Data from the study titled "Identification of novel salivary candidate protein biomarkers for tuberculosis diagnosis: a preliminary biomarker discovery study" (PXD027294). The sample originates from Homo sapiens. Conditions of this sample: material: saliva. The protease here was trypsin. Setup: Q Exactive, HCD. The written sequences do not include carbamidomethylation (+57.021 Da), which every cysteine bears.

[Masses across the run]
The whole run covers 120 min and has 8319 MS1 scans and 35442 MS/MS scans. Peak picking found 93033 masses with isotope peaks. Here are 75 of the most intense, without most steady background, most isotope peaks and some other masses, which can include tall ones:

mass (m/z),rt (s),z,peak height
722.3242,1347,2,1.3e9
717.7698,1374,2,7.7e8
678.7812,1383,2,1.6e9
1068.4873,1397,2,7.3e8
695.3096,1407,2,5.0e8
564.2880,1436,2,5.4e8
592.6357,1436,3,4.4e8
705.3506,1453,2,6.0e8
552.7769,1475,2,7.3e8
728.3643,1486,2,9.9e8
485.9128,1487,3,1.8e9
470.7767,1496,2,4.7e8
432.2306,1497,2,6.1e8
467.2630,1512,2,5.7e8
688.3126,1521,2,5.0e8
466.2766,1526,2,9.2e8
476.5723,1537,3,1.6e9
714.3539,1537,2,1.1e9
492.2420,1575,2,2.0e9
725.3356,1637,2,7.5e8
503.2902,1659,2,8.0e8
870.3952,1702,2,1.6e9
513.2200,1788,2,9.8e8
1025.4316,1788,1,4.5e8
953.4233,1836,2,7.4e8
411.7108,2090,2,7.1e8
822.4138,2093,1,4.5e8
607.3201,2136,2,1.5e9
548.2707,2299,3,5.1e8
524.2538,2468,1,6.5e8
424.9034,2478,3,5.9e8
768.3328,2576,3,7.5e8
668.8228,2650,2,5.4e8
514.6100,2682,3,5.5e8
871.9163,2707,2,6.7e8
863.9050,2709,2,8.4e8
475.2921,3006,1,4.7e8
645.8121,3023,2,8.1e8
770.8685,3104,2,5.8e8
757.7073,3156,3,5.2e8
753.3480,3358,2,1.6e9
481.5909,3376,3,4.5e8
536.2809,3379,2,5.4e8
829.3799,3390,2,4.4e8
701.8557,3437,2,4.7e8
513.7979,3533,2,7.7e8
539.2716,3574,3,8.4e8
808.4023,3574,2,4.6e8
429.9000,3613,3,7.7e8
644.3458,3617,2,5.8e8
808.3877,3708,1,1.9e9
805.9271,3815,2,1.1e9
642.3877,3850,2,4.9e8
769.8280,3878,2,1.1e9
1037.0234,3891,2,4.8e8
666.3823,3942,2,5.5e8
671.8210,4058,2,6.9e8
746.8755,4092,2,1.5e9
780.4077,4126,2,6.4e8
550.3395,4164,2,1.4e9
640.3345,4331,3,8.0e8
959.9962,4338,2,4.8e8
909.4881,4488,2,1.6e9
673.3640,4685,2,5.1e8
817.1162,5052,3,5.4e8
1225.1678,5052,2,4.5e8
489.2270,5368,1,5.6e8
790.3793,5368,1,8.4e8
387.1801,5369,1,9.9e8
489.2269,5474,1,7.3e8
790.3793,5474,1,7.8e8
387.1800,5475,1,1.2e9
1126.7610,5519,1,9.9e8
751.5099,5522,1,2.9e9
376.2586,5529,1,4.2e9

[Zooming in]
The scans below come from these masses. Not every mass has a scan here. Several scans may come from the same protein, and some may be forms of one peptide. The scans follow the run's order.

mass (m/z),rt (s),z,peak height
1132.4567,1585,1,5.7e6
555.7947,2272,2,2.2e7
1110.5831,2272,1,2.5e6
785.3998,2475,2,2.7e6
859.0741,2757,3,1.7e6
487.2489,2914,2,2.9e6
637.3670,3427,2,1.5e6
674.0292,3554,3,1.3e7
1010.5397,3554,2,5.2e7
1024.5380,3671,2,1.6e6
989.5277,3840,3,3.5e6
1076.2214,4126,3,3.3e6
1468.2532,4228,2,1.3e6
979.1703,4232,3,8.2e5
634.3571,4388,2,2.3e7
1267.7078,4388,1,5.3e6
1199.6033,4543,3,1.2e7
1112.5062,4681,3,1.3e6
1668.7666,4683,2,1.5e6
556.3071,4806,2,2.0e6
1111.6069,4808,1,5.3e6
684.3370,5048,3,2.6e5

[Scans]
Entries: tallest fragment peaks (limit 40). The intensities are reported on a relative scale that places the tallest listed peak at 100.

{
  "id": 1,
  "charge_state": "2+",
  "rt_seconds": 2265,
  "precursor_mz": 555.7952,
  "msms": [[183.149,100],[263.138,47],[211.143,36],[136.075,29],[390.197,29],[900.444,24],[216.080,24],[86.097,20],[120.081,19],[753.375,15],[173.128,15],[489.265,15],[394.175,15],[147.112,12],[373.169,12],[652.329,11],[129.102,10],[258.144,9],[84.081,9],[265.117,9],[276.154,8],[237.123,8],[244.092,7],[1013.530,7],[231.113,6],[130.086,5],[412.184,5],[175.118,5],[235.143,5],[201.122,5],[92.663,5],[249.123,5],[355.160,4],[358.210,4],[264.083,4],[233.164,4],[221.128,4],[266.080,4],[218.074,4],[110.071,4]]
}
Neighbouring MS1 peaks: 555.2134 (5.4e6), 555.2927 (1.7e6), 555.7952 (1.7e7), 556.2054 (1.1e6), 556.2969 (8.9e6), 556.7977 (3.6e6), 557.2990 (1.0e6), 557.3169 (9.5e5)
Matched peaks:
- y(1) +K, 147.112
- y(2) +E, 276.154
- y(3) +N, 390.197
- y(4) +V, 489.265
- y(5) +Y, 652.329
- y(6) +T, 753.375
- y(7) +F, 900.444
- y(8) +L, 1013.530
- b(2) +PL, 211.143
- b(3) +F, 358.210
- y(1)-H2O, 129.102
- y(1)-NH3, 130.086
- y(2)-H2O, 258.144
- y(3)-NH3, 373.169
- a(2), 183.149
- int. FT-CO, 221.128
- int. FT-H2O, 231.113
- int. YV-CO, 235.143
- int. TY-CO, 237.123
- int. NE, 244.092
- int. FT, 249.123
- int. YV, 263.138
- int. TY, 265.117
- int. FTY-H2O, 394.175
- int. FTY, 412.184
- Imm-K-NH3, 84.081
- Imm-L/I, 86.097
- Imm-F, 120.081
- Imm-Y, 136.075
Candidate peptides: {"PLFTYVNEK": "99%"}

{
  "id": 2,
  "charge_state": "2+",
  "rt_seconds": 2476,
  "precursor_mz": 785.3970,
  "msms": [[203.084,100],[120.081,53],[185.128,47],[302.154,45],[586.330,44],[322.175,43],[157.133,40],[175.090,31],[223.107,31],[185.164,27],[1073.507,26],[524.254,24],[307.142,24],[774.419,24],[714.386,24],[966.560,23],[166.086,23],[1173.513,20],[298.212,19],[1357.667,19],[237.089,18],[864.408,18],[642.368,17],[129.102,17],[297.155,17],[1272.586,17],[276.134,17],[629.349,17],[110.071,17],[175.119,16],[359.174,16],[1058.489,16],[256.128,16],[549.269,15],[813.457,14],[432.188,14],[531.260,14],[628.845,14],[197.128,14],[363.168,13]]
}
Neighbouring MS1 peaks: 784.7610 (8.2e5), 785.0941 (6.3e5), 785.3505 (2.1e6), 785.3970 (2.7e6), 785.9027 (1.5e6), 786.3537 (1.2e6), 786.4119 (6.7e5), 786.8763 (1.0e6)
Matched peaks:
- y(2) +CK, 307.142
- y(4) +EL, 549.269
- y(7) +SVE, 864.408
- y(9) +GH, 1058.489
- y(10) +D, 1173.513
- y(11) +V, 1272.586
- b(2) +AI, 185.128
- b(3) +I, 298.212
- y(1)-H2O, 129.102
- y(4)-H2O, 531.260
- a(2), 157.133
- Imm-H, 110.071
Candidate peptides: {"AIIVDGHSVEELCK": "99%"}

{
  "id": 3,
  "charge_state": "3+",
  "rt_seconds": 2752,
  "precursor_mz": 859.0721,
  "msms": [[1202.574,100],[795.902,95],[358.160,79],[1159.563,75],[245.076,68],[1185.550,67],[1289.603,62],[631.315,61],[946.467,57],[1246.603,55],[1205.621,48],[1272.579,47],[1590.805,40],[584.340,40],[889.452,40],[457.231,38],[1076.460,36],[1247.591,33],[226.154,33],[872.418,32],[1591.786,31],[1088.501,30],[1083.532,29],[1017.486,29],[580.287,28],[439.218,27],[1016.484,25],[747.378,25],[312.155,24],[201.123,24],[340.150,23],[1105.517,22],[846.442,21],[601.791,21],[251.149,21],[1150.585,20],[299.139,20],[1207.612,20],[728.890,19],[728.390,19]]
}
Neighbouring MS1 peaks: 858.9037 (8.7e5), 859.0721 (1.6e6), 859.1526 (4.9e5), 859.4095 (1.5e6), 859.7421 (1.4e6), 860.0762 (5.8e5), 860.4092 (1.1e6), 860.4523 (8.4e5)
Matched peaks:
- y(5), 631.315
- y(7) +TR(cit), 889.452
- y(9) +SE, 1105.517
- y(10) +P, 1202.574
- y(10)++, 601.791
- y(11) +S, 1289.603
- b(2) +ED, 245.076
- b(3) +I, 358.160
- b(4) +V, 457.231
- y(7)-NH3, 872.418
- y(9)-NH3, 1088.501
- y(10)-NH3, 1185.550
- y(11)-NH3, 1272.579
- b(3)-H2O, 340.150
- b(4)-H2O, 439.218
- int. IS, 201.123
Candidate peptides: {"EDIVLNSQNCISPSETR(cit)NQVDR": "40%", "other": "60%"}

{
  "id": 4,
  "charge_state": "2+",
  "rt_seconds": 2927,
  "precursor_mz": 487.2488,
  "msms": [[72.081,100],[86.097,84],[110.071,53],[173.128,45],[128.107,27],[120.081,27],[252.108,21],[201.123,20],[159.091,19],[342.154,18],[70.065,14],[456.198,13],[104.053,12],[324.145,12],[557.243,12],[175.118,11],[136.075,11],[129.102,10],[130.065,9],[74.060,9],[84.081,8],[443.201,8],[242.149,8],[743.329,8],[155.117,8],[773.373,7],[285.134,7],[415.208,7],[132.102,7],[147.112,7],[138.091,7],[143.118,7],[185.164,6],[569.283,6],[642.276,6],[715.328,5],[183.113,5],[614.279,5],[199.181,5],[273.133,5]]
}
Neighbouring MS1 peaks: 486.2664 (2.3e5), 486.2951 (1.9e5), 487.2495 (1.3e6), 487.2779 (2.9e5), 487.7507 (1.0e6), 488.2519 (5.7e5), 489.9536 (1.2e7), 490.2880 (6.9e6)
Matched peaks: no assignments
Candidate peptides: no confident match

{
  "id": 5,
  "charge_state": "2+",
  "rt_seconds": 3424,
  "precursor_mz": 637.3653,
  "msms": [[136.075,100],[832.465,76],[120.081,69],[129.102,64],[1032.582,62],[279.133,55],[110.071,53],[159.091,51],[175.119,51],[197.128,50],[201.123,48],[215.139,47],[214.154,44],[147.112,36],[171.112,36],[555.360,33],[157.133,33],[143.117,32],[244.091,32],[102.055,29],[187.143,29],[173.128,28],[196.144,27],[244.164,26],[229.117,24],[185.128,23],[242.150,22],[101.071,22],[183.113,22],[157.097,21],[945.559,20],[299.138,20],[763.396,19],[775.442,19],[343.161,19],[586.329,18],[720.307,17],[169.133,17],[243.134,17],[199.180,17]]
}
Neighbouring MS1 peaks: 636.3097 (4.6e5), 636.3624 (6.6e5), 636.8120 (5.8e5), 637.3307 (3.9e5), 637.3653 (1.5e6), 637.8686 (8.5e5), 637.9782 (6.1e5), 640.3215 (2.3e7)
Matched peaks:
- y(1) +R, 175.119
- y(5), 555.360
- y(7) +GY, 775.442
- y(8) +G, 832.465
- y(9) +L, 945.559
- y(10) +S, 1032.582
- b(2) +QL, 242.150
- a(1), 101.071
- a(2), 214.154
- Imm-Y, 136.075
Candidate peptides: {"QLSLGGYPLAVR": "99%"}

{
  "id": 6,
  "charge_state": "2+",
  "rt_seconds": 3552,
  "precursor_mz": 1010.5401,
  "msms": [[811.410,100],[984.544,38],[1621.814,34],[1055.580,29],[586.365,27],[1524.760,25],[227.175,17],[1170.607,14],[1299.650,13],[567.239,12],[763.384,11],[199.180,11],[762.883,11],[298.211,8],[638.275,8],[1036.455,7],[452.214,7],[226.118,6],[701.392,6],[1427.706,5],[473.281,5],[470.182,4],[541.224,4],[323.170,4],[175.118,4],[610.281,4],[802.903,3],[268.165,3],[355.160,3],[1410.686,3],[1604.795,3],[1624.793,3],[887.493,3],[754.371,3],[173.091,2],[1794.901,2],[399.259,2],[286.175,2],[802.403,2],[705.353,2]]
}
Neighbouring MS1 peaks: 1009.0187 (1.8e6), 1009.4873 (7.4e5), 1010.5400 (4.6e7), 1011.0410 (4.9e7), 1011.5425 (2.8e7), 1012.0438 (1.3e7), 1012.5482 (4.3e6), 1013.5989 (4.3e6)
Matched peaks:
- y(1) +R, 175.118
- y(4) +ANI, 473.281
- y(5) +I, 586.365
- y(6) +D, 701.392
- y(8) +SV, 887.493
- y(9) +P, 984.544
- y(10) +A, 1055.580
- y(11) +D, 1170.607
- y(12) +E, 1299.650
- y(13) +Q, 1427.706
- y(14) +P, 1524.760
- y(14)++, 762.883
- y(15) +P, 1621.814
- y(15)++, 811.410
- b(2) +IL, 227.175
- b(3) +A, 298.211
- b(4) +T, 399.259
- y(13)-NH3, 1410.686
- y(13)-H2O++, 705.353
- y(14)-NH3++, 754.371
- y(15)-NH3, 1604.795
- y(15)-H2O++, 802.403
- y(15)-NH3++, 802.903
- a(2), 199.180
- int. AT, 173.091
- int. PQ, 226.118
- int. LAT-H2O, 268.165
- int. LAT, 286.175
- int. PPQ, 323.170
- int. PQE, 355.160
- int. PPQE, 452.214
- int. PQEDA, 541.224
- int. PPQED, 567.239
- int. PPQEDA, 638.275
- y(14)++ isotope, 763.384
Candidate peptides: {"ILATPPQEDAPSVDIANIR": "99%"}

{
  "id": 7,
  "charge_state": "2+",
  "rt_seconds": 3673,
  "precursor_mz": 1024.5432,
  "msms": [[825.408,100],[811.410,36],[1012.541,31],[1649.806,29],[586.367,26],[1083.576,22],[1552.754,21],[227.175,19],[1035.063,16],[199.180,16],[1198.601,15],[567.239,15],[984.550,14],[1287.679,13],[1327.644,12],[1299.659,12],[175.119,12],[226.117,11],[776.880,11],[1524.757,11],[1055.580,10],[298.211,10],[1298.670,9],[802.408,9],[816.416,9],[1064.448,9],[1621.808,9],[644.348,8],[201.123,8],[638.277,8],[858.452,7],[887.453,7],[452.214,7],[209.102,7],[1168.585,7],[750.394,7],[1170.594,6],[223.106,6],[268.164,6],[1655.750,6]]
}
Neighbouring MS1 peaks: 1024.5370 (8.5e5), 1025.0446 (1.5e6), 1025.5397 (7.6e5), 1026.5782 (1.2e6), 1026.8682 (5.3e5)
Against scan 6, this peptide measures about 28.01 Da heavier. Shared peaks include that scan's b(2), b(3), y(1) and y(5). Moved by the same mass: that scan's y(9) to 1012.541, y(10) to 1083.576, y(11) to 1198.601, y(12) to 1327.644, y(14) to 1552.754.
Matched peaks:
- y(1) +R, 175.119
- y(5), 586.367
- y(9), 1012.541
- y(10) +A, 1083.576
- y(11) +D, 1198.601
- y(12) +E, 1327.644
- y(14) +PQ, 1552.754
- y(14)++, 776.880
- y(15) +P, 1649.806
- y(15)++, 825.408
- b(2) +IL, 227.175
- b(3) +A, 298.211
- a(2), 199.180
- int. PQ, 226.117
- int. PPQE, 452.214
- int. PPQED, 567.239
- int. PPQEDA, 638.277
Candidate peptides: {"ILATPPQEDAPS(fo)VDIANIR": "85%", "other": "15%"}

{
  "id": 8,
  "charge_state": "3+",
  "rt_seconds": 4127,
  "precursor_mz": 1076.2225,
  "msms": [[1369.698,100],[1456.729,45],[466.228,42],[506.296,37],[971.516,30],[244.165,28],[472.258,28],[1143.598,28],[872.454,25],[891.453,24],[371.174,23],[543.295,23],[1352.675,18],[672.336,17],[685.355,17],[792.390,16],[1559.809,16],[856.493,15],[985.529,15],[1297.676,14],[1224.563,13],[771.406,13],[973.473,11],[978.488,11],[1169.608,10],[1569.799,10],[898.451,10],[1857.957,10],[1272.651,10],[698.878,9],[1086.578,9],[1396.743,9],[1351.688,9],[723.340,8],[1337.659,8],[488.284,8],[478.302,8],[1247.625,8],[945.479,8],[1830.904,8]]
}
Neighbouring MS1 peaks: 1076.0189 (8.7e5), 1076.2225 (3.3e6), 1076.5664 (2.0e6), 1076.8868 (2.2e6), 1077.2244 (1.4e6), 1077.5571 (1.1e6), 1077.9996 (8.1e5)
Matched peaks:
- y(2) +PK, 244.165
- y(4) +PM, 472.258
- y(5) +A, 543.295
- y(6) +E, 672.336
- y(7) +V, 771.406
- y(8) +T, 872.454
- y(9) +L, 985.529
- y(10) +T, 1086.578
- y(11) +G, 1143.598
- y(12) +E, 1272.651
- y(13) +P, 1369.698
- y(13)++, 685.355
- y(14) +S, 1456.729
- y(15) +L, 1569.799
- y(18) +SSS, 1830.904
- y(28)+++, 945.479
- b(4), 506.296
- b(8), 856.493
- b(9) +D, 971.516
- b(11) +PT, 1169.608
- b(12) +Q, 1297.676
- b(13) +V, 1396.743
- b(13)++, 698.878
- b(18), 1857.957
- y(13)-H2O, 1351.688
- y(13)-NH3, 1352.675
- b(4)-H2O, 488.284
- a(4), 478.302
- int. PPGVD, 466.228
Candidate peptides: {"KYTLPPGVDPTQVSSSLSPEGTLTVEAPMPK": "99%"}

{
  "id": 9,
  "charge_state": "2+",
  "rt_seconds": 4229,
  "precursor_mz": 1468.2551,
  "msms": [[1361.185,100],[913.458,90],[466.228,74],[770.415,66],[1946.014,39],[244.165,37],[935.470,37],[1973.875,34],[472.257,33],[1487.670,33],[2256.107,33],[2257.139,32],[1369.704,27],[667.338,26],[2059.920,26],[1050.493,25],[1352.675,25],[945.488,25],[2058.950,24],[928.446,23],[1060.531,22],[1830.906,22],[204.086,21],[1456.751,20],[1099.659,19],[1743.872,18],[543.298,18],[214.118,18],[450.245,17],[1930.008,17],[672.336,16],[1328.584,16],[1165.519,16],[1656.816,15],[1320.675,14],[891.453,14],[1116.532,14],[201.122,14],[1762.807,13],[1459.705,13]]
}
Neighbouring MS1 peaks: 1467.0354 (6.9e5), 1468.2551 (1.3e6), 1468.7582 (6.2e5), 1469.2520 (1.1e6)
Against scan 8, the neutral mass is about 291.15 Da lighter. The peaks in common include scan 8's y(2), y(4), y(5), y(6), y(13), y(14) and y(18).
Matched peaks:
- y(2) +PK, 244.165
- y(4) +PM, 472.257
- y(5) +A, 543.298
- y(6) +E, 672.336
- y(13), 1369.704
- y(14) +S, 1456.751
- y(17) +SSL, 1743.872
- y(18) +S, 1830.906
- y(19) +V, 1930.008
- y(22) +PTQ, 2256.107
- y(27)++, 1361.185
- y(13)-NH3, 1352.675
- int. PPGVD, 466.228
Candidate peptides: {"TLPPGVDPTQVSSSLSPEGTLTVEAPMPK": "90%"}

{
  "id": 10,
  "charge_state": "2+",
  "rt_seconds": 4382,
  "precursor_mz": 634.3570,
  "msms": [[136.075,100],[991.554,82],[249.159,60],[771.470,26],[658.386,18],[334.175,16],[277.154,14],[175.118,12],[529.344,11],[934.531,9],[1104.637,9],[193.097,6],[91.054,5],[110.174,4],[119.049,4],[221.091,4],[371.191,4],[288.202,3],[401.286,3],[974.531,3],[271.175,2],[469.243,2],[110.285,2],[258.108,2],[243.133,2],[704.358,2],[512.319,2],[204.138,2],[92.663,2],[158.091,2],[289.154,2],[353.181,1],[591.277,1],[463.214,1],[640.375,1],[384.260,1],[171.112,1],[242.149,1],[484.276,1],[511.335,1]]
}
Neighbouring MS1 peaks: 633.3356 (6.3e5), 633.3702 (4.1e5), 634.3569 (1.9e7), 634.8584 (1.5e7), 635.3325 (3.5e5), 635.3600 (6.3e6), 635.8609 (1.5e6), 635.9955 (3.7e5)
Matched peaks:
- y(1) +R, 175.118
- y(2) +L, 288.202
- y(3) +L, 401.286
- y(4) +Q, 529.344
- y(5) +E, 658.386
- y(6) +L, 771.470
- y(7) +Y, 934.531
- y(8) +G, 991.554
- y(9) +L, 1104.637
- b(2) +YL, 277.154
- b(3) +G, 334.175
- y(1)-NH3, 158.091
- y(2)-NH3, 271.175
- y(3)-NH3, 384.260
- y(4)-H2O, 511.335
- y(4)-NH3, 512.319
- y(5)-H2O, 640.375
- y(8)-NH3, 974.531
- a(2), 249.159
- int. LG, 171.112
- int. GY-CO, 193.097
- int. GY, 221.091
- int. QL, 242.149
- int. LE, 243.133
- int. EQ, 258.108
- int. LEQ-H2O, 353.181
- int. LEQ, 371.191
- int. GYLE, 463.214
- int. LEQL, 484.276
- Imm-Y, 136.075
Candidate peptides: {"YLGYLEQLLR": "99%"}

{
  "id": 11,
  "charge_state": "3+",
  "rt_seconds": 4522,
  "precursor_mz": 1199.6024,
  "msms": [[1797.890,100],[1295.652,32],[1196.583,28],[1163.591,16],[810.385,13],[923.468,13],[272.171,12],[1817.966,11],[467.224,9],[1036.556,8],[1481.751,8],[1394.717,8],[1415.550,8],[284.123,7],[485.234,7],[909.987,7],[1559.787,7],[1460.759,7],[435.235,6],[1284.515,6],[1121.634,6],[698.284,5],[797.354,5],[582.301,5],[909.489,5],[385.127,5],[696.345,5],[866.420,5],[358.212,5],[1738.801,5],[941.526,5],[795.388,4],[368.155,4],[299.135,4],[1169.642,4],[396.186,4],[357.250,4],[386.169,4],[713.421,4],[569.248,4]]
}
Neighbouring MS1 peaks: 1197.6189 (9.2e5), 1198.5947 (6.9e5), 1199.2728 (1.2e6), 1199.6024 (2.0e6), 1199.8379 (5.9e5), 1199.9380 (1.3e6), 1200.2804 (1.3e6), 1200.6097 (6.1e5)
Matched peaks:
- y(11), 1121.634
Candidate peptides: {"ILTVEDHYYEGGIGEAVSSAVVGEPGITVTHLAVN": "40%", "SPSLSSKQQHQPSASSILESLFRSFAPGMSTFR as its M+1 isotope": "15%", "PGDVAVHGEAVVCVTPRENSKSSM(ox)YYVLQFLK": "10%", "other": "35%"}
The evidence is split between these peptides.

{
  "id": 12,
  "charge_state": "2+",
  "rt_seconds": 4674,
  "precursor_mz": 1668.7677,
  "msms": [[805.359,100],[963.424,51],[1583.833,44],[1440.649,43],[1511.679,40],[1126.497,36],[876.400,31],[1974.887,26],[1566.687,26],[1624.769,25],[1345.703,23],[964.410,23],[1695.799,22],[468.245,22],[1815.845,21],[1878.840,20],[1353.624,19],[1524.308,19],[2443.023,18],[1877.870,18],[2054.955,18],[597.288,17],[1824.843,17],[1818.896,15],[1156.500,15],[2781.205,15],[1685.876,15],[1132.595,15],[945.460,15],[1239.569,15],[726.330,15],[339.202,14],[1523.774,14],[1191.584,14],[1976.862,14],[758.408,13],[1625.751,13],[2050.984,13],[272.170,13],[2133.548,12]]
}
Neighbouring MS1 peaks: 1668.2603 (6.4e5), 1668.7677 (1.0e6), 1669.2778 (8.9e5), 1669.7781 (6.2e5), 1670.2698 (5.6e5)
Matched peaks:
- y(7), 805.359
- y(8) +A, 876.400
- y(9) +S, 963.424
- y(10) +Y, 1126.497
- y(11) +L, 1239.569
- y(12) +N, 1353.624
- y(13) +S, 1440.649
- y(15) +LA, 1624.769
- y(16) +A, 1695.799
- y(19) +TEE, 2054.955
- b(13), 1511.679
- b(16) +EAL, 1824.843
- b(17)-H2O, 1877.870
- b(17)-NH3, 1878.840
- int. LPQ, 339.202
- int. PQLE, 468.245
- int. PQLEE, 597.288
- int. PQLEEE, 726.330
Candidate peptides: {"ESEPLPQLEEETEEALASNLYSAPTSCQGR as its M+1 isotope": "90%"}

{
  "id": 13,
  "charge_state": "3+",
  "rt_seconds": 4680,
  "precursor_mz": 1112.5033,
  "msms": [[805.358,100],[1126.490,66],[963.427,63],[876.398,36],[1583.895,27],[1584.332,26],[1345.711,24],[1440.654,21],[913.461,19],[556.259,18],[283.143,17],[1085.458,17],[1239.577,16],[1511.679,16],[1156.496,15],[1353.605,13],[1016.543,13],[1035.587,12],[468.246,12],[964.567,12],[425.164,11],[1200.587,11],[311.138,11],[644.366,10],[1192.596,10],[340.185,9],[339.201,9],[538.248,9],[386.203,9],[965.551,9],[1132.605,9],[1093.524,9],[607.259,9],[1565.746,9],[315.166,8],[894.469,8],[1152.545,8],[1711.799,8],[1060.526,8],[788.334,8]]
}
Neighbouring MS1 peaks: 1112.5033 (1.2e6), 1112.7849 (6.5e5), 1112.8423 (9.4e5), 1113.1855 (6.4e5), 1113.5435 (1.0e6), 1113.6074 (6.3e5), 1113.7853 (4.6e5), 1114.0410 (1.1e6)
Matched peaks:
- y(5), 607.259
- y(7) +PT, 805.358
- y(8) +A, 876.398
- y(9) +S, 963.427
- y(10) +Y, 1126.490
- y(11) +L, 1239.577
- y(12) +N, 1353.605
- y(13) +S, 1440.654
- b(5), 556.259
- b(10), 1152.545
- b(13) +ETE, 1511.679
- y(7)-NH3, 788.334
- b(4)-H2O, 425.164
- b(5)-H2O, 538.248
- int. SNL, 315.166
- int. LPQ, 339.201
- int. EPL, 340.185
- int. LASN, 386.203
- int. PQLE, 468.246
Candidate peptides: {"ESEPLPQLEEETEEALASNLYSAPTSCQGR": "90%"}

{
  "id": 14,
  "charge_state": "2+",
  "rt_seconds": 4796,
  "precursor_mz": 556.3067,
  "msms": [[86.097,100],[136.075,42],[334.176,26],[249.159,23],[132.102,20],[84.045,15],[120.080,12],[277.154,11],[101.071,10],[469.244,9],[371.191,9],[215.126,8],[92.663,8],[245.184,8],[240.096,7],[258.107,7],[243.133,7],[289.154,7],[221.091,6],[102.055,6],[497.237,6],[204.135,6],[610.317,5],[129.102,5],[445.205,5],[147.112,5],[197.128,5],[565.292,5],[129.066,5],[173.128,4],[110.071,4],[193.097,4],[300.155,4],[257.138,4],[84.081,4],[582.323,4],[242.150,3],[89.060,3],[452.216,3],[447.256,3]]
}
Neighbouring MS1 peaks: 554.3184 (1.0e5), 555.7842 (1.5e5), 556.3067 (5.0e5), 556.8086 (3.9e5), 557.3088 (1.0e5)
Against scan 10, the neutral mass is about 156.10 Da lighter. Recurring here: that scan's b(2) and b(3). Moved by the same mass: scan 10's y(2) to 132.102 (y(1) here), y(3) to 245.184 (y(2) here).
Matched peaks:
- y(1) +L, 132.102
- y(2) +L, 245.184
- b(2) +YL, 277.154
- b(3) +G, 334.176
- b(4) +Y, 497.237
- b(5) +L, 610.317
- a(2), 249.159
- a(4), 469.244
- a(5), 582.323
- int. GY-CO, 193.097
- int. GY, 221.091
- int. EQ-H2O, 240.096
- int. QL, 242.150
- int. LE, 243.133
- int. EQ, 258.107
- int. LEQ, 371.191
- int. LGYL, 447.256
- Imm-E-H2O, 84.045
- Imm-L/I, 86.097
- Imm-Q, 101.071
- Imm-E, 102.055
- Imm-Y, 136.075
Candidate peptides: {"YLGYLEQLL": "99%"}

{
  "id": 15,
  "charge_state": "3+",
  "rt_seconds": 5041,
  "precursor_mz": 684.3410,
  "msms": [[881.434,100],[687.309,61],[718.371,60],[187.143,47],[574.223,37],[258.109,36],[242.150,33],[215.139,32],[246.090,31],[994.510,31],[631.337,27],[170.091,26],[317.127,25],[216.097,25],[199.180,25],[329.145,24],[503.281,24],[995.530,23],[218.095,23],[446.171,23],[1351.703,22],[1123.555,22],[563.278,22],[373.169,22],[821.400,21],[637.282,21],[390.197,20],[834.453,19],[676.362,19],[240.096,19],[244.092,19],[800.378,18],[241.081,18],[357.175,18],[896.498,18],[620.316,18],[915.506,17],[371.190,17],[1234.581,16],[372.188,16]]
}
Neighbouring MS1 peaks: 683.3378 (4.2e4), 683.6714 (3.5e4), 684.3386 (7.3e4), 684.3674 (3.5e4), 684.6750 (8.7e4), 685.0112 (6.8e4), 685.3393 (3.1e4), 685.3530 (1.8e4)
Matched peaks:
- y(3) +QS(fo)K, 390.197
- y(4) +I, 503.281
- y(5) +Q, 631.337
- y(6) +S, 718.371
- y(7) +Y, 881.434
- y(8) +I, 994.510
- y(9) +E, 1123.555
- b(2) +NM, 246.090
- b(3) +A, 317.127
- b(4) +E, 446.171
- b(5) +Q, 574.223
- b(6) +I, 687.309
- y(3)-H2O, 372.188
- y(3)-NH3, 373.169
- y(10)-NH3, 1234.581
- a(2), 218.095
- int. SQ, 216.097
- int. EQ-H2O, 240.096
- int. QI, 242.150
- int. QS(fo), 244.092
- int. EQ, 258.109
- int. AEQ, 329.145
- int. IQS(fo), 357.175
- int. EQI, 371.190
Candidate peptides: {"NMAEQIIQEIYSQIQS(fo)K": "90%"}

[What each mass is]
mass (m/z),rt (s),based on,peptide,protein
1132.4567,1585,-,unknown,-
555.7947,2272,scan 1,PLFTYVNEK,ENDOU
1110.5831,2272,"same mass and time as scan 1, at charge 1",PLFTYVNEK,ENDOU
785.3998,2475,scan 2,AIIVDGHSVEELCK,TKT
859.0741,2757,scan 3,EDIVLNSQNCISPSETR(cit)NQVDR (only a guess),"ENDOU, if the peptide is right"
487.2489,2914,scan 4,unknown,-
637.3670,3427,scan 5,QLSLGGYPLAVR,ENDOU
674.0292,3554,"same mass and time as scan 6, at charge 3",ILATPPQEDAPSVDIANIR,TKT
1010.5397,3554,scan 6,ILATPPQEDAPSVDIANIR,TKT
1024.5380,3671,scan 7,ILATPPQEDAPS(fo)VDIANIR,TKT
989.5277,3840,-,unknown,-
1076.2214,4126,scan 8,KYTLPPGVDPTQVSSSLSPEGTLTVEAPMPK,HSPB1
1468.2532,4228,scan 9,TLPPGVDPTQVSSSLSPEGTLTVEAPMPK,HSPB1
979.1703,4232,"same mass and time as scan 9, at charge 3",TLPPGVDPTQVSSSLSPEGTLTVEAPMPK,HSPB1
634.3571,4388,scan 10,YLGYLEQLLR,"CSN1S1 of Bos taurus, a contaminant"
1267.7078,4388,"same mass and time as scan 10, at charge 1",YLGYLEQLLR,"CSN1S1 of Bos taurus, a contaminant"
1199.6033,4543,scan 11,ILTVEDHYYEGGIGEAVSSAVVGEPGITVTHLAVN (only a guess),"TKT, if the peptide is right"
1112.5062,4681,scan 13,ESEPLPQLEEETEEALASNLYSAPTSCQGR,ENDOU
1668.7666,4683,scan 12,ESEPLPQLEEETEEALASNLYSAPTSCQGR as its M+1 isotope,ENDOU
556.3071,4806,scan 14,YLGYLEQLL,"CSN1S1 of Bos taurus, a contaminant"
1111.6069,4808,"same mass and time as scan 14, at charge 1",YLGYLEQLL,"CSN1S1 of Bos taurus, a contaminant"
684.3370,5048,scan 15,NMAEQIIQEIYSQIQS(fo)K,TKT

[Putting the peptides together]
- Scans 1, 5, 12 and 13: 3 peptides of Uridylate-specific endoribonuclease (ENDOU, P21128). These scans cover residues 64-93, 184-192 and 374-385 of its 410 residues. Scan 3 may belong here too.
- Scans 2, 6, 7 and 15: 3 peptides of Transketolase (TKT, P29401). These scans cover residues 213-226, 265-281 and 284-302 of its 623 residues. Scan 11 may belong here too.
- Scans 8 and 9: 2 peptides of Heat shock protein beta-1 (HSPB1, P04792). These scans cover residues 141-171 of its 205 residues.
- Scans 10 and 14: 2 peptides of Alpha-S1-casein (CSN1S1, P02662, Bos taurus), a common contaminant. These scans cover residues 106-115 of its 214 residues.